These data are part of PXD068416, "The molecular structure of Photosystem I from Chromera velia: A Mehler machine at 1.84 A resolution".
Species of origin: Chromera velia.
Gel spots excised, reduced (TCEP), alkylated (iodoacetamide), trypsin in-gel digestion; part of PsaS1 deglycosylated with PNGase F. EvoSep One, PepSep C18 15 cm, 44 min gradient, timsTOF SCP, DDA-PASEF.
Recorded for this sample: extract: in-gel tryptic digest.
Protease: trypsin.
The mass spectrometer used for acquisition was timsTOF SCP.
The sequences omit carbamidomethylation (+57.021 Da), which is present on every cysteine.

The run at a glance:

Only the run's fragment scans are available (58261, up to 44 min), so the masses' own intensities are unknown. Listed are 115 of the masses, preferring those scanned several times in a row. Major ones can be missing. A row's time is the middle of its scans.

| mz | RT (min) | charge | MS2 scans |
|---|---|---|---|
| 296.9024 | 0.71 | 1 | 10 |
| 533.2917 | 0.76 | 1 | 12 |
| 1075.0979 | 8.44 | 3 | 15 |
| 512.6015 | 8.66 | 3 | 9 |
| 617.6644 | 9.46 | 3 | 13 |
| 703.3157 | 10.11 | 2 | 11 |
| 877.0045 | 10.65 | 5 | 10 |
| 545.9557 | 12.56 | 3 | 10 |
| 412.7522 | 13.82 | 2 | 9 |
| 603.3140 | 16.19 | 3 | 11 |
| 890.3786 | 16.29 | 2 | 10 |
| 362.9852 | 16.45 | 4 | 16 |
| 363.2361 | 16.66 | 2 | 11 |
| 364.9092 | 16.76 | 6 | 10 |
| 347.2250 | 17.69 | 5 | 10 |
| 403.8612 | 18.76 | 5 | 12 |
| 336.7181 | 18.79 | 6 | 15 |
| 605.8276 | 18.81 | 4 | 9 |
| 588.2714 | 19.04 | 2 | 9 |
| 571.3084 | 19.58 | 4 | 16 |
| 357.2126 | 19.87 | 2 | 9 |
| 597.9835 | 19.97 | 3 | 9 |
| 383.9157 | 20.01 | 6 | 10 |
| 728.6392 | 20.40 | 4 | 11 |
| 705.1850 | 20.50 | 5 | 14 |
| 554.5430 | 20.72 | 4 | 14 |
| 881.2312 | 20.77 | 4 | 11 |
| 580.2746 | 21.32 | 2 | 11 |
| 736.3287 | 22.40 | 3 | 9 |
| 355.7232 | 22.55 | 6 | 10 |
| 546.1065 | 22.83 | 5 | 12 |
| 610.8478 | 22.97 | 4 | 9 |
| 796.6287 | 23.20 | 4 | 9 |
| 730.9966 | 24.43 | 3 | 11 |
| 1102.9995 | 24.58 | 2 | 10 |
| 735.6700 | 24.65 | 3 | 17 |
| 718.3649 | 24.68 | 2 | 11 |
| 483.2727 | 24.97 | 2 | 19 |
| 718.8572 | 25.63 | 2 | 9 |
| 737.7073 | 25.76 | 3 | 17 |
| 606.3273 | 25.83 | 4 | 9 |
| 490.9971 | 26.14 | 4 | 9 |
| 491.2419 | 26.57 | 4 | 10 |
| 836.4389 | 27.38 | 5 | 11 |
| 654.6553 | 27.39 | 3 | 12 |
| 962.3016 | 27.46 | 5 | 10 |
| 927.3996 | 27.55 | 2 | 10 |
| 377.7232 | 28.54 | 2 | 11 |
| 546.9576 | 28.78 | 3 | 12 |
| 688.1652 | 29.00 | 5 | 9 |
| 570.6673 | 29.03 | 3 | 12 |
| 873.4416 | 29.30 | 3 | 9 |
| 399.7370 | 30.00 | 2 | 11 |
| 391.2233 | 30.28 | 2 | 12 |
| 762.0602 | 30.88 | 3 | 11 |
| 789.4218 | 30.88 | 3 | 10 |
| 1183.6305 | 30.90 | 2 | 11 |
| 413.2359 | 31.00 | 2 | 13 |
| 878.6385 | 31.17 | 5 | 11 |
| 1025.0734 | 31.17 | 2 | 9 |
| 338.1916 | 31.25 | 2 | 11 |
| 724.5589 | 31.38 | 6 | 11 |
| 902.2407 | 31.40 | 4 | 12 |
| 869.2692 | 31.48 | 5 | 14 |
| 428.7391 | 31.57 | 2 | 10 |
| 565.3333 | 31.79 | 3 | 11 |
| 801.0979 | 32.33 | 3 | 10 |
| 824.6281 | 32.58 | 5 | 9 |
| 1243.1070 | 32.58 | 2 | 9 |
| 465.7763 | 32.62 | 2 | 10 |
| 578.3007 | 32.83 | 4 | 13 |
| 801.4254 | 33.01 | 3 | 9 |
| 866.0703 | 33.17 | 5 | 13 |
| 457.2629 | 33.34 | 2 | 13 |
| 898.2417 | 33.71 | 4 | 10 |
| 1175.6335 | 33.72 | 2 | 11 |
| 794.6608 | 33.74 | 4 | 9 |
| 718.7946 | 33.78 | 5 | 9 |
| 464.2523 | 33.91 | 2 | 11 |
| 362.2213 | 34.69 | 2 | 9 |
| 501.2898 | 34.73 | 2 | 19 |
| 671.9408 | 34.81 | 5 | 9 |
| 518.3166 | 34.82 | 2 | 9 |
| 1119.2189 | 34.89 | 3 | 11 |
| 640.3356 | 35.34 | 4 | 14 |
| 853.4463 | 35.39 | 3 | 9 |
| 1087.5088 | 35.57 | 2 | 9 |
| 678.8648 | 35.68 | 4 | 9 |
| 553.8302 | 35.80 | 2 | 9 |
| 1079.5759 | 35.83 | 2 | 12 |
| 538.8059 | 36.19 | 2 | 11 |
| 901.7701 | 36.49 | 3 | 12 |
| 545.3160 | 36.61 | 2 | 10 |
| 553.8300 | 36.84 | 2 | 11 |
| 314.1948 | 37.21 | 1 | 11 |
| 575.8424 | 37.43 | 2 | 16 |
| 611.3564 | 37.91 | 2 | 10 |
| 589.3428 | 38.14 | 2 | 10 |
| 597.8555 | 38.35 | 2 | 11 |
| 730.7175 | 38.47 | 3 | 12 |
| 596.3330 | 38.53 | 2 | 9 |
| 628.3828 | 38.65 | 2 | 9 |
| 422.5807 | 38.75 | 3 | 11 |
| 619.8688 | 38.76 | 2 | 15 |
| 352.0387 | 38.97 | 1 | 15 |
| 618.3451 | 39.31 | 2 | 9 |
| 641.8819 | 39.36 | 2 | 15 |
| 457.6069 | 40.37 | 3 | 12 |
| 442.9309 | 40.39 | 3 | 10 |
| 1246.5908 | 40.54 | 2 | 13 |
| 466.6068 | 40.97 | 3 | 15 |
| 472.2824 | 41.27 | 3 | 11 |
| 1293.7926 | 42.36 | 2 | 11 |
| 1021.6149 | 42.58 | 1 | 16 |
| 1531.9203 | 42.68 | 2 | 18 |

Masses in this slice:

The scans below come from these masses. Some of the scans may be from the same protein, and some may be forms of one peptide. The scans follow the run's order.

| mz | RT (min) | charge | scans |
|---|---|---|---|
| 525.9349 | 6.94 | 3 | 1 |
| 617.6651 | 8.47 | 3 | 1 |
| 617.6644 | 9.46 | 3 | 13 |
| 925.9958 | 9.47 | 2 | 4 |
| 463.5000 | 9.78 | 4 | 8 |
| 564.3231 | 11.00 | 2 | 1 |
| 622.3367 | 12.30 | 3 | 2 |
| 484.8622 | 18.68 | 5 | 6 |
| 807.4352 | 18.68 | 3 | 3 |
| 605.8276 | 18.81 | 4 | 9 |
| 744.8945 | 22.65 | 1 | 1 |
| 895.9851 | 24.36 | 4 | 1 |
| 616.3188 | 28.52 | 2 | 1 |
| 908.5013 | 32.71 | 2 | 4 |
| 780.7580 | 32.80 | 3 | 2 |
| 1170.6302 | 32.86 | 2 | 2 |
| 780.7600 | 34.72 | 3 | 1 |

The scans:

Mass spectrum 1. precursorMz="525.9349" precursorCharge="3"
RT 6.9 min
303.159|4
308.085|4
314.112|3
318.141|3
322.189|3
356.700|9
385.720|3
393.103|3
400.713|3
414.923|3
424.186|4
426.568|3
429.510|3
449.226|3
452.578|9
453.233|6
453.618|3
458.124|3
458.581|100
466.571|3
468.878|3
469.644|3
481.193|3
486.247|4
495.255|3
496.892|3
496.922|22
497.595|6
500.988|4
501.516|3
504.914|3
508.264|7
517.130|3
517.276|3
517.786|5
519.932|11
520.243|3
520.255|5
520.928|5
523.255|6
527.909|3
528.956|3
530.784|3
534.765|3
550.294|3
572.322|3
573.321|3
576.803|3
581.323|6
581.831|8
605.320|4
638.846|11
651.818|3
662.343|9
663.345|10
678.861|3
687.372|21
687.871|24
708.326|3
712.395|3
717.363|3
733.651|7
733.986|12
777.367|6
Best match: SDPDKKKDGPWFR [0.99]
From: photosystem I (psaB, D9IXI4, Chromera velia)
Fragment ions:
mz,ion
322.189,y2
508.264,y3
605.320,y4
303.159,y4²⁺
662.343,y5
777.367,y6
453.233,y7²⁺
517.276,y8²⁺
581.323,y9²⁺
638.846,y10²⁺
687.372,y11²⁺
458.581,y11³⁺
496.922,y12³⁺
486.247,b9²⁺
534.765,b10²⁺
572.322,y9-H2O²⁺
678.861,y11-NH3²⁺
449.226,b8-NH3²⁺
519.932,precursor-H2O³⁺
520.255,precursor-NH3³⁺
712.395,int PDKKKD
687.871,y11²⁺ M+1

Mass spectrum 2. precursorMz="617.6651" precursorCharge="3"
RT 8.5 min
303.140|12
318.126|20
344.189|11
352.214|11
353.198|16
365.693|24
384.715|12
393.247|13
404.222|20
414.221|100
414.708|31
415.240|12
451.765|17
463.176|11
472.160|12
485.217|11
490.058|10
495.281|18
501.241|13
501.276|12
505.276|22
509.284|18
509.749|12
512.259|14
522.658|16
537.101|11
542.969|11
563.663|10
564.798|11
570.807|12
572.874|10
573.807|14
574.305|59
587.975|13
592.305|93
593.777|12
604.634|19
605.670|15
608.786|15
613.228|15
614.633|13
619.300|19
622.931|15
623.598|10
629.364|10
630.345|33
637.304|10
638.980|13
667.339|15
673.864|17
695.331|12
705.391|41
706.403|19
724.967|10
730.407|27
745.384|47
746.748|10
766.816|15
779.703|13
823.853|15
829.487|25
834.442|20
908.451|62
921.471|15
Best match: SKGKDITVTSELSTTQR [0.99]
From: photosystem I (psaB, D9IXI4, Chromera velia)
Fragment ions:
mz,ion
404.222,y3
505.276,y4
592.305,y5
705.391,y6
353.198,y6²⁺
834.442,y7
921.471,y8
629.364,b6
730.407,b7
829.487,b8
415.240,b8²⁺
509.284,b10²⁺
573.807,b11²⁺
630.345,b12²⁺
673.864,b13²⁺
574.305,y5-H2O
344.189,y6-H2O²⁺
564.798,b11-H2O²⁺

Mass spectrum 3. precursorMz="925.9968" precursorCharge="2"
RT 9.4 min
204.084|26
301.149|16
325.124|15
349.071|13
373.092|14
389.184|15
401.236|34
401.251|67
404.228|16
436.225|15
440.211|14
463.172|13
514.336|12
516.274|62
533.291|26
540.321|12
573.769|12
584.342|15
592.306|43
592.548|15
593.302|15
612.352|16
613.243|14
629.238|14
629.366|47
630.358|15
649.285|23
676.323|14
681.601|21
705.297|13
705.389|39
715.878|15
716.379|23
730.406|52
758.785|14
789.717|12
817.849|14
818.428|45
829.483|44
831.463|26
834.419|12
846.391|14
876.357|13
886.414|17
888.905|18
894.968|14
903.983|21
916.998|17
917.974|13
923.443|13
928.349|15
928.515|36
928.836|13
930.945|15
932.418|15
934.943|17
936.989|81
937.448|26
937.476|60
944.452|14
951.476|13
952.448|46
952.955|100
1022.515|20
The same neutral mass as scan 2, in a different charge state. The peaks in common include scan 2's b6, b7, b8, b12²⁺, y3, y5 and y6.
Best match: SKGKDITVTSELSTTQR [0.99]
From: photosystem I (psaB, D9IXI4, Chromera velia)
Fragment ions:
mz,ion
404.228,y3
592.306,y5
705.389,y6
834.419,y7
1022.515,y9
818.428,y15²⁺
401.251,b4
516.274,b5
629.366,b6
730.406,b7
829.483,b8
630.358,b12²⁺
715.878,b14-NH3²⁺
916.998,precursor-H2O²⁺
301.149,int GKD
716.379,b14-NH3²⁺ M+1

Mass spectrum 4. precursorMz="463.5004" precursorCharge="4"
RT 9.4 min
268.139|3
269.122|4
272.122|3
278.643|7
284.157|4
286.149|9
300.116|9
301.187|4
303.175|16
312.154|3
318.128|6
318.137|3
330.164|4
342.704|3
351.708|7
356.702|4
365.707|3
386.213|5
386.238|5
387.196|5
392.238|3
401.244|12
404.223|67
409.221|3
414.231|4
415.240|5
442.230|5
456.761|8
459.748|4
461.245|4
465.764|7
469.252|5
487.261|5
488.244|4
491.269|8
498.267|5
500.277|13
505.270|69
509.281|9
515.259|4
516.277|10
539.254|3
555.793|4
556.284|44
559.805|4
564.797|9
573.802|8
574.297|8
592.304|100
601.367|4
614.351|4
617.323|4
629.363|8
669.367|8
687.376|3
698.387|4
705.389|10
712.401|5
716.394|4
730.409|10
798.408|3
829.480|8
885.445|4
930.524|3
Same neutral mass as scan 2, in a different charge state. The peaks in common include that scan's b8, b8²⁺, b10²⁺, b11²⁺, y3, y4, y5 and y6.
Best match: SKGKDITVTSELSTTQR [0.99]
From: photosystem I (psaB, D9IXI4, Chromera velia)
Fragment ions:
mz,ion
303.175,y2
404.223,y3
505.270,y4
592.304,y5
705.389,y6
401.244,b4
516.277,b5
629.363,b6
730.409,b7
365.707,b7²⁺
829.480,b8
415.240,b8²⁺
930.524,b9
465.764,b9²⁺
509.281,b10²⁺
573.802,b11²⁺
286.149,y2-NH3
386.213,y3-H2O
387.196,y3-NH3
487.261,y4-H2O
488.244,y4-NH3
574.297,y5-H2O
687.376,y6-H2O
498.267,b5-H2O
712.401,b7-H2O
356.702,b7-H2O²⁺
456.761,b9-H2O²⁺
500.277,b10-H2O²⁺
564.797,b11-H2O²⁺
601.367,a6
300.116,int TSE-H2O
312.154,int DIT-H2O
318.128,int TSE
330.164,int DIT
414.231,int GKDI

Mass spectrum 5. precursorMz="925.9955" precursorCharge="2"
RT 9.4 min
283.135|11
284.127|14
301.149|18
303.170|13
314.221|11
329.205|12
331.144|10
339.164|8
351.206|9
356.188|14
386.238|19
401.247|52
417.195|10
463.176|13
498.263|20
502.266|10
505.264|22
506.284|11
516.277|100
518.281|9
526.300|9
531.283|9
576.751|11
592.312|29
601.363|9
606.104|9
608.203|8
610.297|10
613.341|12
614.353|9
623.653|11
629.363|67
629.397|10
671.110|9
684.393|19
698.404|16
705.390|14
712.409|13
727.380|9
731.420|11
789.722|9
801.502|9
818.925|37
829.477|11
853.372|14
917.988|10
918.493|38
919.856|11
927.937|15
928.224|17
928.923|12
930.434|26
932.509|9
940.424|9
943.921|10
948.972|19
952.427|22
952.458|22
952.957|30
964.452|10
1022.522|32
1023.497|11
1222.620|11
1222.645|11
The same precursor as scan 3 and at about the same time. Shared peaks include scan 3's b4, b5, b6, b8, y5, y6 and y9.
Best match: SKGKDITVTSELSTTQR [0.90]
From: photosystem I (psaB, D9IXI4, Chromera velia)
Fragment ions:
mz,ion
505.264,y4
592.312,y5
705.390,y6
1022.522,y9
1222.620,y11
401.247,b4
516.277,b5
629.363,b6
829.477,b8
498.263,b5-H2O
712.409,b7-H2O
601.363,a6
301.149,int GKD
314.221,int KGK
417.195,int VTSE

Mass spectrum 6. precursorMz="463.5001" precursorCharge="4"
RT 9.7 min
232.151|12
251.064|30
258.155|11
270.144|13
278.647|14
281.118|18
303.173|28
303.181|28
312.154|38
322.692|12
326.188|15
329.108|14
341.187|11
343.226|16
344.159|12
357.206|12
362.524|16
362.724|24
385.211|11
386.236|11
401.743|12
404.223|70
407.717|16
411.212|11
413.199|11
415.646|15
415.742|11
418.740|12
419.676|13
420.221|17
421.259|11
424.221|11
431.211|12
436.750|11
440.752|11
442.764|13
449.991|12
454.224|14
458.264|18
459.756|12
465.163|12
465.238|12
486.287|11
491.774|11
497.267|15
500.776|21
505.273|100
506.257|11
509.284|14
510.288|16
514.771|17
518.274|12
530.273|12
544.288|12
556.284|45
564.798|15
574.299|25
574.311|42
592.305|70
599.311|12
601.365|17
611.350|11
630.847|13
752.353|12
Same precursor as scan 4 and at about the same time. Recurring here: that scan's b10²⁺, y2, y3, y4 and y5.
Best match: SKGKDITVTSELSTTQR [0.90]
From: photosystem I (psaB, D9IXI4, Chromera velia)
Fragment ions:
mz,ion
303.181,y2
404.223,y3
505.273,y4
592.305,y5
509.284,b10²⁺
574.299,y5-H2O
611.350,b6-H2O
500.776,b10-NH3²⁺
564.798,b11-H2O²⁺
431.211,int TSEL
458.264,int KDIT

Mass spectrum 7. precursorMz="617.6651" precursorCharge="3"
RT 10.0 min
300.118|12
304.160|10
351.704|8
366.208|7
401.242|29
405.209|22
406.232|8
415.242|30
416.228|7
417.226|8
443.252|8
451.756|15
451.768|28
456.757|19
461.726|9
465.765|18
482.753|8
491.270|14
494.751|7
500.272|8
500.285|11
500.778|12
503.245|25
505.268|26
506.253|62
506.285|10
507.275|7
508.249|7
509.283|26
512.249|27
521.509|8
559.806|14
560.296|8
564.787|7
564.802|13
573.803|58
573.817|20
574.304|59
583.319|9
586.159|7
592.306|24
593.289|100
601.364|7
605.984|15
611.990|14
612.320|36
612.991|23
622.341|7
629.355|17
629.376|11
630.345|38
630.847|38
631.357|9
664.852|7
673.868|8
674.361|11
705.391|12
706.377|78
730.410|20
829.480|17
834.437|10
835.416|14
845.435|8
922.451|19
The same precursor as scan 2. Recurring here: scan 2's b10²⁺, b11²⁺, b12²⁺, b13²⁺, y4, y5, y6 and y7.
Best match: SKGKDITVTSELSTTQR [0.99]
From: photosystem I (psaB, D9IXI4, Chromera velia)
Fragment ions:
mz,ion
505.268,y4
592.306,y5
705.391,y6
834.437,y7
629.355,b6
730.410,b7
829.480,b8
415.242,b8²⁺
465.765,b9²⁺
509.283,b10²⁺
573.803,b11²⁺
630.345,b12²⁺
673.868,b13²⁺
503.245,y9-NH3²⁺
456.757,b9-H2O²⁺
500.272,b10-H2O²⁺
564.802,b11-H2O²⁺
664.852,b13-H2O²⁺
601.364,a6
611.990,precursor-NH3³⁺
574.304,b11²⁺ M+1
630.847,b12²⁺ M+1

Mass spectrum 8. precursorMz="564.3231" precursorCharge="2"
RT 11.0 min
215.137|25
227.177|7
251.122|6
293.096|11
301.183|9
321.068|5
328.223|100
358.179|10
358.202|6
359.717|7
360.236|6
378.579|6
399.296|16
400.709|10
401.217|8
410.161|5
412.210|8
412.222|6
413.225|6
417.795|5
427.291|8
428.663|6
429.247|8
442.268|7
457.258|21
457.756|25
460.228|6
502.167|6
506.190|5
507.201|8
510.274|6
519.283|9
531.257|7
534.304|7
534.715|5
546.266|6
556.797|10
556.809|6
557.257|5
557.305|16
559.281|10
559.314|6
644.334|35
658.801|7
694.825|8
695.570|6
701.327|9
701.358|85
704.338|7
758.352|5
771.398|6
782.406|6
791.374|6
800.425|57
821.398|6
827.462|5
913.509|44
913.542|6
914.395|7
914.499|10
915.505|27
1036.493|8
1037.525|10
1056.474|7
Best match: TILVGSQQGPK [0.99]
From: photosystem I (psaB, D9IXI4, Chromera velia)
Fragment ions:
mz,ion
301.183,y3
429.247,y4
557.305,y5
644.334,y6
701.358,y7
800.425,y8
913.509,y9
457.258,y9²⁺
215.137,b2
328.223,b3
427.291,b4
827.462,b8
412.222,y4-NH3
782.406,y8-H2O
399.296,a4
227.177,int IL

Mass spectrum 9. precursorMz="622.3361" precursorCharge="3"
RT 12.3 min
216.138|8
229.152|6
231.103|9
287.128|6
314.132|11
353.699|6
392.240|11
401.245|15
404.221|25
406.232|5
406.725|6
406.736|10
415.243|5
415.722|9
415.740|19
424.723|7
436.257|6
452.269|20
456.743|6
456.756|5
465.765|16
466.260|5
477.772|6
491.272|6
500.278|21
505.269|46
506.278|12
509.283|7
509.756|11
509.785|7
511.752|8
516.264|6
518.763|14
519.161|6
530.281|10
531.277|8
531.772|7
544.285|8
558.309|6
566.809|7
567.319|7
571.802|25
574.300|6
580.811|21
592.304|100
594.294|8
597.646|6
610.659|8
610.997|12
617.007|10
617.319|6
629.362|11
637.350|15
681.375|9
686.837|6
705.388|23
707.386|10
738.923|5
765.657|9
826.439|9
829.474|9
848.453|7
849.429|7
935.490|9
Relative to scan 3, the neutral mass is about 14.01 Da heavier. Recurring here: scan 3's b4, b6, b8, y3, y5 and y6. Moved by the same mass, divided by the ion's charge: scan 3's b12²⁺ to 637.350.
Best match: SKGKDITVTSE[Methyl]LSTTQR [0.90]
From: photosystem I (psaB, D9IXI4, Chromera velia)
Fragment ions:
mz,ion
404.221,y3
505.269,y4
592.304,y5
705.388,y6
848.453,y7
424.723,y7²⁺
935.490,y8
518.763,y9²⁺
216.138,b2
401.245,b4
629.362,b6
829.474,b8
415.243,b8²⁺
465.765,b9²⁺
509.283,b10²⁺
580.811,b11²⁺
637.350,b12²⁺
574.300,y5-H2O
415.722,y7-H2O²⁺
509.756,y9-H2O²⁺
406.232,b8-H2O²⁺
406.725,b8-NH3²⁺
456.756,b9-H2O²⁺
500.278,b10-H2O²⁺
571.802,b11-H2O²⁺
509.785,b10²⁺ M+1

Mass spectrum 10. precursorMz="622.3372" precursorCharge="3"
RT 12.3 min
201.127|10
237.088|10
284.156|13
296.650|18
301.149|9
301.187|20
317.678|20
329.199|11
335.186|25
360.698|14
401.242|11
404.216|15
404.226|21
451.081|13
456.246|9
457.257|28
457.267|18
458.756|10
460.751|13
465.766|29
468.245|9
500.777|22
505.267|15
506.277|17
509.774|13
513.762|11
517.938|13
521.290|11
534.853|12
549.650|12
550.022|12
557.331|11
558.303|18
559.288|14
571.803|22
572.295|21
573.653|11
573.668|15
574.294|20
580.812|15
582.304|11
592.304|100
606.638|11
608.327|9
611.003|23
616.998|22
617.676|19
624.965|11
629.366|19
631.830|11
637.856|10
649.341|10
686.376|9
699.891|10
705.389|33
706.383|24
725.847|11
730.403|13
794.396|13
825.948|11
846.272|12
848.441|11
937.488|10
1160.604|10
The same precursor as scan 9 and at about the same time. Recurring here: scan 9's b6, b9²⁺, b11²⁺, y3, y4, y5, y6 and y7.
Best match: SKGKDITVTSE[Methyl]LSTTQR [0.90]
From: photosystem I (psaB, D9IXI4, Chromera velia)
Fragment ions:
mz,ion
404.226,y3
505.267,y4
592.304,y5
705.389,y6
848.441,y7
468.245,y8²⁺
201.127,b4²⁺
629.366,b6
730.403,b7
465.766,b9²⁺
1160.604,b11
580.812,b11²⁺
574.294,y5-H2O
559.288,y10-H2O²⁺
457.257,b9-NH3²⁺
500.777,b10-NH3²⁺
571.803,b11-H2O²⁺
572.295,b11-NH3²⁺
301.149,int GKD

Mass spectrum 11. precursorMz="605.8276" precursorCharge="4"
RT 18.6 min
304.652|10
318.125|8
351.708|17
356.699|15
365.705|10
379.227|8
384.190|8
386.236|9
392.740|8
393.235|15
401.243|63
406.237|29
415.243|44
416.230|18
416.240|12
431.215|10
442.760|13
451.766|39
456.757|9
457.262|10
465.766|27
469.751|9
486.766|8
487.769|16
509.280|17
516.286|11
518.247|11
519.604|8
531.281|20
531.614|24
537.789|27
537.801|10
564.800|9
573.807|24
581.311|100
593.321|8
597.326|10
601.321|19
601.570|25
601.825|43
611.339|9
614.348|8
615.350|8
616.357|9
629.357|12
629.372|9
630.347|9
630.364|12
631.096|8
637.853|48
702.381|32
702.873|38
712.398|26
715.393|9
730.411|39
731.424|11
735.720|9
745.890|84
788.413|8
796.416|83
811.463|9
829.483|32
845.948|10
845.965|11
Compared with scan 3, this peptide measures about 569.30 Da heavier. Shared peaks include that scan's b4, b5, b6, b7, b8 and b12²⁺.
Best match: SKGKDITVTSELSTTQRLWNR [0.99]
From: photosystem I (psaB, D9IXI4, Chromera velia)
Fragment ions:
mz,ion
537.789,y8²⁺
581.311,y9²⁺
637.853,y10²⁺
702.381,y11²⁺
745.890,y12²⁺
796.416,y13²⁺
531.281,y13³⁺
845.948,y14²⁺
735.720,y19³⁺
401.243,b4
516.286,b5
629.357,b6
730.411,b7
365.705,b7²⁺
829.483,b8
415.243,b8²⁺
465.766,b9²⁺
509.280,b10²⁺
573.807,b11²⁺
630.347,b12²⁺
611.339,b6-H2O
712.398,b7-H2O
356.699,b7-H2O²⁺
811.463,b8-H2O
406.237,b8-H2O²⁺
456.757,b9-H2O²⁺
564.800,b11-H2O²⁺
715.393,b14-H2O²⁺
601.321,precursor-H2O⁴⁺
601.570,precursor-NH3⁴⁺
431.215,int TSEL
457.262,b9-H2O²⁺ M+1
531.614,y13³⁺ M+1
601.825,precursor-NH3⁴⁺ M+1

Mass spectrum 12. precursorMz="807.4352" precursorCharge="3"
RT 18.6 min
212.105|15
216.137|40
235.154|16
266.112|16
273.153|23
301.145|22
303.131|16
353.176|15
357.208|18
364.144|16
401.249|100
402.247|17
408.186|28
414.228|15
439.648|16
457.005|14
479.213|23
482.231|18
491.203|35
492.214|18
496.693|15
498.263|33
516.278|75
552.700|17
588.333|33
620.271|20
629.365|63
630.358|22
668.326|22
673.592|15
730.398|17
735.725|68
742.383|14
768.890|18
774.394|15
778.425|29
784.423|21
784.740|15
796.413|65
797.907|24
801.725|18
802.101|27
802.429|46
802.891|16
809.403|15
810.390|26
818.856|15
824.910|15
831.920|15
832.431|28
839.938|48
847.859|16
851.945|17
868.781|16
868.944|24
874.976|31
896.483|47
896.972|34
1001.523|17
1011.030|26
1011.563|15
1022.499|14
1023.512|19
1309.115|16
Same neutral mass as scan 11, in a different charge state and at about the same time. Recurring here: scan 11's b4, b5, b6, b7, b12²⁺, y13²⁺ and y19³⁺.
Best match: SKGKDITVTSELSTTQRLWNR [0.90]
From: photosystem I (psaB, D9IXI4, Chromera velia)
Fragment ions:
mz,ion
588.333,y4
796.413,y13²⁺
896.483,y15²⁺
735.725,y19³⁺
778.425,y20³⁺
216.137,b2
273.153,b3
401.249,b4
516.278,b5
629.365,b6
730.398,b7
630.358,b12²⁺
1001.523,y17-H2O²⁺
498.263,b5-H2O

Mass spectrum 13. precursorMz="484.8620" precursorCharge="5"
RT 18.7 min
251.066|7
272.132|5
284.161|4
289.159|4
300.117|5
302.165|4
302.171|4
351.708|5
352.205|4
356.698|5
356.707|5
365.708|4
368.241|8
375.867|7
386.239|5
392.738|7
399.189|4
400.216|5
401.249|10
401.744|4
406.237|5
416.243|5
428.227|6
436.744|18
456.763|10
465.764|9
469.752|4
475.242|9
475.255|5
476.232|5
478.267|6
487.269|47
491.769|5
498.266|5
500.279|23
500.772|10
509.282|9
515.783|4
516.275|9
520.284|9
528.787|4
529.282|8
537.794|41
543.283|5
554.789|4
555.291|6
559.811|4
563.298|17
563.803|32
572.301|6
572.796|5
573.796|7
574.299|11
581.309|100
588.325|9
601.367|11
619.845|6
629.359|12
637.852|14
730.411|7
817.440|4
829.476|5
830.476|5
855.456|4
Same neutral mass as scan 11, at another charge and at about the same time. Shared peaks include scan 11's b7²⁺, b8, b9²⁺, b10²⁺, b11²⁺, y8²⁺, y9²⁺ and y10²⁺.
Best match: SKGKDITVTSELSTTQRLWNR [0.99]
From: photosystem I (psaB, D9IXI4, Chromera velia)
Fragment ions:
mz,ion
289.159,y2
475.242,y3
588.325,y4
436.744,y6²⁺
487.269,y7²⁺
537.794,y8²⁺
581.309,y9²⁺
637.852,y10²⁺
401.249,b4
516.275,b5
629.359,b6
730.411,b7
365.708,b7²⁺
829.476,b8
465.764,b9²⁺
509.282,b10²⁺
573.796,b11²⁺
272.132,y2-NH3
855.456,y6-NH3
428.227,y6-NH3²⁺
478.267,y7-H2O²⁺
528.787,y8-H2O²⁺
529.282,y8-NH3²⁺
572.301,y9-H2O²⁺
572.796,y9-NH3²⁺
498.266,b5-H2O
356.707,b7-H2O²⁺
406.237,b8-H2O²⁺
456.763,b9-H2O²⁺
500.279,b10-H2O²⁺
500.772,b10-NH3²⁺
601.367,a6
284.161,int TVT-H2O
302.171,int TVT

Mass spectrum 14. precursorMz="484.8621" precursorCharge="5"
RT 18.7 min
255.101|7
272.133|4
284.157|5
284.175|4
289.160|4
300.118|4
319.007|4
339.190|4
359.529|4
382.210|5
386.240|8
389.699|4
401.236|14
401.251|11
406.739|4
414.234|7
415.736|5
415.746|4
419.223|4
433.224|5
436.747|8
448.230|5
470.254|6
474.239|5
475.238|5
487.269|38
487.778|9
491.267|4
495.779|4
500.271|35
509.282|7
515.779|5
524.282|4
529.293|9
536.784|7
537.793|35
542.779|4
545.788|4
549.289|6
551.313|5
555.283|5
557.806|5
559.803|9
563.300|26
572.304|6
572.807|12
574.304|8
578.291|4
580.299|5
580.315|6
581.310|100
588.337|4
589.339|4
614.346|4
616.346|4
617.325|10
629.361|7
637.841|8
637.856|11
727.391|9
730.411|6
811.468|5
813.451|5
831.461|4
Same precursor as scan 13 and at about the same time. Shared peaks include that scan's b10²⁺, y2, y3, y6²⁺, y7²⁺, y8²⁺, y9²⁺ and y10²⁺.
Best match: SKGKDITVTSELSTTQRLWNR [0.99]
From: photosystem I (psaB, D9IXI4, Chromera velia)
Fragment ions:
mz,ion
289.160,y2
475.238,y3
436.747,y6²⁺
487.269,y7²⁺
537.793,y8²⁺
581.310,y9²⁺
637.856,y10²⁺
401.251,b4
629.361,b6
730.411,b7
509.282,b10²⁺
272.133,y2-NH3
727.391,y5-NH3
572.304,y9-H2O²⁺
811.468,b8-H2O
500.271,b10-H2O²⁺
414.234,int GKDI

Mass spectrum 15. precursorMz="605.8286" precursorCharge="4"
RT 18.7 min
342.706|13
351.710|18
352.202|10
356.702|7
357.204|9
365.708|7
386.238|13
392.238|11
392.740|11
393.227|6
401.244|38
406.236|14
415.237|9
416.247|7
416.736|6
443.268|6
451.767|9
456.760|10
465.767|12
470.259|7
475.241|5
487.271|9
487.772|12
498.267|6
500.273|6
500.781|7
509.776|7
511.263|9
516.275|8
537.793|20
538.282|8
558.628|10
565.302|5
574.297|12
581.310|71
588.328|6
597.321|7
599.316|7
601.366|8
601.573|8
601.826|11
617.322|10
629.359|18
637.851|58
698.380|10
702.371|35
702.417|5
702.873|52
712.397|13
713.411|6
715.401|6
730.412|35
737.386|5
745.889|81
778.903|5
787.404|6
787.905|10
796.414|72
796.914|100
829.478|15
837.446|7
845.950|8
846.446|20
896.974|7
The same neutral mass as scan 12, at another charge and at about the same time. The peaks in common include that scan's b5, b6, b7, y4 and y13²⁺.
Best match: SKGKDITVTSELSTTQRLWNR [0.99]
From: photosystem I (psaB, D9IXI4, Chromera velia)
Fragment ions:
mz,ion
475.241,y3
588.328,y4
487.271,y7²⁺
537.793,y8²⁺
581.310,y9²⁺
637.851,y10²⁺
702.371,y11²⁺
745.889,y12²⁺
796.414,y13²⁺
845.950,y14²⁺
516.275,b5
629.359,b6
730.412,b7
365.708,b7²⁺
829.478,b8
415.237,b8²⁺
465.767,b9²⁺
787.404,y13-H2O²⁺
787.905,y13-NH3²⁺
498.267,b5-H2O
712.397,b7-H2O
356.702,b7-H2O²⁺
406.236,b8-H2O²⁺
456.760,b9-H2O²⁺
500.273,b10-H2O²⁺
601.366,a6
702.417,a7
601.573,precursor-NH3⁴⁺
601.826,precursor-NH3⁴⁺ M+1
702.873,y11²⁺ M+1
796.914,y13²⁺ M+1

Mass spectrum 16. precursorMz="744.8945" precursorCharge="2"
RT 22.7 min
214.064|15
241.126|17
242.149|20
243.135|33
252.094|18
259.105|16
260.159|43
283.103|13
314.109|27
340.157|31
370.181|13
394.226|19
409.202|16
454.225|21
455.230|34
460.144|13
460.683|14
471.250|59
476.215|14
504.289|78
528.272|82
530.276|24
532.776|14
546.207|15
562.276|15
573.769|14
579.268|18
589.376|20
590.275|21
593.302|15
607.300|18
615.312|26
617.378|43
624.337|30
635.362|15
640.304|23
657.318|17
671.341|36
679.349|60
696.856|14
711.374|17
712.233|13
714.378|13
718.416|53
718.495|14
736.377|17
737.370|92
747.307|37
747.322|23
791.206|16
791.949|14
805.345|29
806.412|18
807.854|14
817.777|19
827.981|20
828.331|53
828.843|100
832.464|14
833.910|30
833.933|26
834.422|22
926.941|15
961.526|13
Best match: TRFVLTNEGPNQL [0.99]
From: photosystem I (psaB, D9IXI4, Chromera velia)
Fragment ions:
mz,ion
260.159,y2
471.250,y4
528.272,y5
657.318,y6
504.289,b4
617.378,b5
718.416,b6
832.464,b7
615.312,b11²⁺
679.349,b12²⁺
242.149,y2-H2O
243.135,y2-NH3
454.225,y4-NH3
640.304,y6-NH3
241.126,b2-NH3
589.376,a5
736.377,precursor-NH3²⁺
340.157,int PNQ

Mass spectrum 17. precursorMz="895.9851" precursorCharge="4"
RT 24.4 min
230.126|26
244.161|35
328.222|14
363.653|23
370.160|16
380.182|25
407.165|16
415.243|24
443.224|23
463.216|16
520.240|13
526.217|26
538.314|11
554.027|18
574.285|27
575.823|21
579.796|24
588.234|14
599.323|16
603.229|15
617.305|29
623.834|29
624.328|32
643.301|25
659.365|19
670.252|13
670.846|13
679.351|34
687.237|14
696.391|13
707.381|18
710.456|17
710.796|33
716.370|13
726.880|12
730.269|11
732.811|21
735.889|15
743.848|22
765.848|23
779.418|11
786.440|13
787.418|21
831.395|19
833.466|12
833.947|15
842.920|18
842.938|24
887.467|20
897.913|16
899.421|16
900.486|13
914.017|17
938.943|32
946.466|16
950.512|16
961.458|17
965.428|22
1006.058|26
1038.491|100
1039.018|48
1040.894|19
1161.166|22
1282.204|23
Best match: TRFVLTNEGPNQLTILVGSQQGPKSEPTTKDPK [0.60]
From: photosystem I (psaB, D9IXI4, Chromera velia), if the peptide is right
Fragment ions:
mz,ion
244.161,y2
786.440,y7
842.920,y16²⁺
1282.204,y24²⁺
679.351,b12²⁺
735.889,b13²⁺
842.938,b15²⁺
670.846,b12-NH3²⁺
726.880,b13-H2O²⁺
833.947,b15-H2O²⁺

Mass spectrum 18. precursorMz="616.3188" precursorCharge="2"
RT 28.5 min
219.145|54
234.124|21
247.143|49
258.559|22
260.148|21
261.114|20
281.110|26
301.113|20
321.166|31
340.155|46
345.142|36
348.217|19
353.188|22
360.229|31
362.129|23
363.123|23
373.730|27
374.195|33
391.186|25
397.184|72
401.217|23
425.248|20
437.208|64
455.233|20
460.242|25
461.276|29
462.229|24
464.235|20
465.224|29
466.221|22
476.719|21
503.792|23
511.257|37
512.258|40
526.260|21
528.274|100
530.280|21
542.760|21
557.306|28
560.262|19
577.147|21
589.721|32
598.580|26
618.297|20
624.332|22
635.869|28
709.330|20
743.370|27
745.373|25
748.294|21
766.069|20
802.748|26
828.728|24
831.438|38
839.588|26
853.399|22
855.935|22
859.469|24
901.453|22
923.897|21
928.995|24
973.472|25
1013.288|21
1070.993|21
Compared with scan 16, this peptide measures about 257.15 Da lighter. The peaks in common include that scan's y5. Shifted by that mass: that scan's b4 to 247.143 (b2 here), b5 to 360.229 (b3 here), b6 to 461.276 (b4 here).
Best match: FVLTNEGPNQL [0.55]
From: photosystem I (psaB, D9IXI4, Chromera velia), if the peptide is right
Fragment ions:
mz,ion
528.274,y5
247.143,b2
360.229,b3
461.276,b4
511.257,y5-NH3
557.306,b5-H2O
743.370,b7-H2O
219.145,a2

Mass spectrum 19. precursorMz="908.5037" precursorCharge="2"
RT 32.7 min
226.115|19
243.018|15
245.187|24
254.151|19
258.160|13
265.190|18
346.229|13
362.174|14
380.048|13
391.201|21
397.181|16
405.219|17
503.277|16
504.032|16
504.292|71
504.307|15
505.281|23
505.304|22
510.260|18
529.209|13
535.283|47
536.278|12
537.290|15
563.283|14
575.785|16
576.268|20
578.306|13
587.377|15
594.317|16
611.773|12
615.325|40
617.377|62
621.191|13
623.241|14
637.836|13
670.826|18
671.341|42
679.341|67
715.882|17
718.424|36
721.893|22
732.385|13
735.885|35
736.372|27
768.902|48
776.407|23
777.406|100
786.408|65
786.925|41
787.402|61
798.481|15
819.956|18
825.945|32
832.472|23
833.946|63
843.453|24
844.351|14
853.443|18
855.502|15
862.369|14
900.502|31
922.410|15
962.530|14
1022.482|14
Compared with scan 16, the neutral mass is about 327.22 Da heavier. Shared peaks include scan 16's b4, b5, b6, b7, b11²⁺ and b12²⁺. Shifted by that mass: scan 16's y2 to 587.377 (y5 here), y4 to 798.481 (y7 here), y5 to 855.502 (y8 here).
Best match: TRFVLTNEGPNQLTIL [0.99]
From: photosystem I (psaB, D9IXI4, Chromera velia)
Fragment ions:
mz,ion
245.187,y2
346.229,y3
587.377,y5
798.481,y7
855.502,y8
258.160,b2
405.219,b3
504.292,b4
617.377,b5
718.424,b6
832.472,b7
615.325,b11²⁺
679.341,b12²⁺
735.885,b13²⁺
786.408,b14²⁺
670.826,b12-NH3²⁺
777.406,b14-H2O²⁺
833.946,b15-H2O²⁺
397.181,int GPNQ

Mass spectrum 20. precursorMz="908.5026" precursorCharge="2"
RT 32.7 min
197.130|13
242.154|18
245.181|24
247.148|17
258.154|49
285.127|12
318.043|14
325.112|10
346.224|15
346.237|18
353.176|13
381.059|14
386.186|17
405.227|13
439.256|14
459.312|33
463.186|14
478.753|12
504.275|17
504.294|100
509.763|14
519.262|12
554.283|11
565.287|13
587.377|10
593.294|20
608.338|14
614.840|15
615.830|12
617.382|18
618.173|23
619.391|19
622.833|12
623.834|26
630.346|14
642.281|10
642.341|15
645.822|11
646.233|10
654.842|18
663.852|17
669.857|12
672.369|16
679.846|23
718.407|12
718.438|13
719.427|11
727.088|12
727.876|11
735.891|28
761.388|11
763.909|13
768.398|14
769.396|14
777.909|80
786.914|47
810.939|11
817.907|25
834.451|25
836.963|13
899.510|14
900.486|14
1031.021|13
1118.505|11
The same precursor as scan 19 and at about the same time. The peaks in common include that scan's b2, b3, b4, b5, b6, b13²⁺, y3 and y5.
Best match: TRFVLTNEGPNQLTIL [0.99]
From: photosystem I (psaB, D9IXI4, Chromera velia)
Fragment ions:
mz,ion
346.237,y3
459.312,y4
587.377,y5
258.154,b2
405.227,b3
504.294,b4
617.382,b5
718.438,b6
509.763,b9²⁺
735.891,b13²⁺
777.909,b14-NH3²⁺
834.451,b15-NH3²⁺
899.510,precursor-H2O²⁺

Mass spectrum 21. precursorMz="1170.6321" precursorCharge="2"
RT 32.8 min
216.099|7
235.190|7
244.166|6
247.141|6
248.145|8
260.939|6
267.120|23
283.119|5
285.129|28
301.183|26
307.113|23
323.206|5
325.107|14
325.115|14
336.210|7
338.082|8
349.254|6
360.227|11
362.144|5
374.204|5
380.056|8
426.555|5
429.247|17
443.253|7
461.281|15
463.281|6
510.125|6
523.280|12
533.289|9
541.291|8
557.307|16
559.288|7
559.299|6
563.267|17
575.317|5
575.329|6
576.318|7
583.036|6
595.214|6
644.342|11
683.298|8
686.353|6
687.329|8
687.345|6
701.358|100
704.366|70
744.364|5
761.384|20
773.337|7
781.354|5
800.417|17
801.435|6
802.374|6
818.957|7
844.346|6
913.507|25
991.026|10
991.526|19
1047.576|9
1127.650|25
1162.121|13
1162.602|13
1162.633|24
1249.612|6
Relative to scan 8, the neutral mass is about 1212.62 Da heavier. The peaks in common include scan 8's y3, y4, y5, y6, y7, y8 and y9.
Best match: FVLTNEGPNQLTILVGSQQGPK [0.99]
From: photosystem I (psaB, D9IXI4, Chromera velia)
Fragment ions:
mz,ion
244.166,y2
301.183,y3
429.247,y4
557.307,y5
644.342,y6
701.358,y7
800.417,y8
913.507,y9
1127.650,y11
818.957,y16²⁺
991.026,y19²⁺
1047.576,y20²⁺
247.141,b2
360.227,b3
461.281,b4
575.317,b5
704.366,b6
761.384,b7
686.353,b6-H2O
687.329,b6-NH3
744.364,b7-NH3
1162.121,precursor-NH3²⁺
216.099,int TN
991.526,y19²⁺ M+1
1162.633,precursor-NH3²⁺ M+1

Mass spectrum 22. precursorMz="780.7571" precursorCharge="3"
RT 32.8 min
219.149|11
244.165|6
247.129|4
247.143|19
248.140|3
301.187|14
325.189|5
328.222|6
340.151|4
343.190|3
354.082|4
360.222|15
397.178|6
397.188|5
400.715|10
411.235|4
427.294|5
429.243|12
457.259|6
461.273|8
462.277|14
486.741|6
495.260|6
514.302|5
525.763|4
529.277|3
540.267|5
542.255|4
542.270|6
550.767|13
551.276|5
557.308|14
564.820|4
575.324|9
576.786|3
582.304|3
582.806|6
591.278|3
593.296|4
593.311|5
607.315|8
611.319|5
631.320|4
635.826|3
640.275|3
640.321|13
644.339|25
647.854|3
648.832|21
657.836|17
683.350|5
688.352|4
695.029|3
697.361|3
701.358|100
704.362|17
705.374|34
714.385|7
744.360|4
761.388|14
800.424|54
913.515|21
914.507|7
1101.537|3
Same neutral mass as scan 21, at another charge and at about the same time. Shared peaks include scan 21's y2, y3, y4, y5, y6, y7, y8 and y9.
Best match: FVLTNEGPNQLTILVGSQQGPK [0.99]
From: photosystem I (psaB, D9IXI4, Chromera velia)
Fragment ions:
mz,ion
244.165,y2
301.187,y3
429.243,y4
557.308,y5
644.339,y6
701.358,y7
800.424,y8
400.715,y8²⁺
913.515,y9
457.259,y9²⁺
247.143,b2
360.222,b3
461.273,b4
575.324,b5
704.362,b6
761.388,b7
411.235,y4-H2O
540.267,y5-NH3
683.350,y7-H2O
744.360,b7-NH3
219.149,a2
328.222,int LTI
427.294,int TILV

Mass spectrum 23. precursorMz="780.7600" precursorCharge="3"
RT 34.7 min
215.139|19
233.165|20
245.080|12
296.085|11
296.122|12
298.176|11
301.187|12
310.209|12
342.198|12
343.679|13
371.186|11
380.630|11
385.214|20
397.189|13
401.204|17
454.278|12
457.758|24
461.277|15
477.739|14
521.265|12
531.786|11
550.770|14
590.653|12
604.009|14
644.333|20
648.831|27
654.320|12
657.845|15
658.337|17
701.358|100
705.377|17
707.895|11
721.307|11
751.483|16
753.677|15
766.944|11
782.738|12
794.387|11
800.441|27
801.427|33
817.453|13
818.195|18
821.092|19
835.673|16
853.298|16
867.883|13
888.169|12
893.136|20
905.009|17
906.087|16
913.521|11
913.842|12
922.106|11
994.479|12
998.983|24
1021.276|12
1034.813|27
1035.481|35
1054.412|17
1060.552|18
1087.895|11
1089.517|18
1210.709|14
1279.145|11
Same neutral mass as scan 21, at another charge, but 2 min later. Shared peaks include scan 21's b4, y3, y6, y7 and y9.
Best match: FVLTNEGPNQLTILVGSQQGPK [0.90]
From: photosystem I (psaB, D9IXI4, Chromera velia)
Fragment ions:
mz,ion
301.187,y3
644.333,y6
701.358,y7
800.441,y8
913.521,y9
461.277,b4

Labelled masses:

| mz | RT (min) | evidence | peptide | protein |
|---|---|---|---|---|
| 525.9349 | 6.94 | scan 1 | SDPDKKKDGPWFR | psaB |
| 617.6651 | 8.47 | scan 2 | SKGKDITVTSELSTTQR | psaB |
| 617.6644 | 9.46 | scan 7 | SKGKDITVTSELSTTQR | psaB |
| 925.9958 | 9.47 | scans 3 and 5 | SKGKDITVTSELSTTQR | psaB |
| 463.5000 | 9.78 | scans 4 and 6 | SKGKDITVTSELSTTQR | psaB |
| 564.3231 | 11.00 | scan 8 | TILVGSQQGPK | psaB |
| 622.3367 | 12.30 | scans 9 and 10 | SKGKDITVTSE[Methyl]LSTTQR | psaB |
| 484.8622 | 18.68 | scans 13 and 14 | SKGKDITVTSELSTTQRLWNR | psaB |
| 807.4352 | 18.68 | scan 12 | SKGKDITVTSELSTTQRLWNR | psaB |
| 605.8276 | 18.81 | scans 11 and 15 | SKGKDITVTSELSTTQRLWNR | psaB |
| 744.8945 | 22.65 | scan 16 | TRFVLTNEGPNQL | psaB |
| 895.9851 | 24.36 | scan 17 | TRFVLTNEGPNQLTILVGSQQGPKSEPTTKDPK (uncertain) | psaB, if the peptide is right |
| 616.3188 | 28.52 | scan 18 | FVLTNEGPNQL (uncertain) | psaB, if the peptide is right |
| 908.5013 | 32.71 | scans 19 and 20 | TRFVLTNEGPNQLTIL | psaB |
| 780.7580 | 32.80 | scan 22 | FVLTNEGPNQLTILVGSQQGPK | psaB |
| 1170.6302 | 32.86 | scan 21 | FVLTNEGPNQLTILVGSQQGPK | psaB |
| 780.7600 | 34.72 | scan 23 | FVLTNEGPNQLTILVGSQQGPK | psaB |

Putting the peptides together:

- Scans 1, 2, 3, 4, 5, 6, 7, 8, 9, 10, 11, 12, 13, 14, 15, 16, 19, 20, 21, 22 and 23: 7 peptides of photosystem I (psaB, D9IXI4, Chromera velia). These scans cover residues 271-294, 304-316 and 318-338 of its 1139 residues. Scans 17 and 18 may belong here too.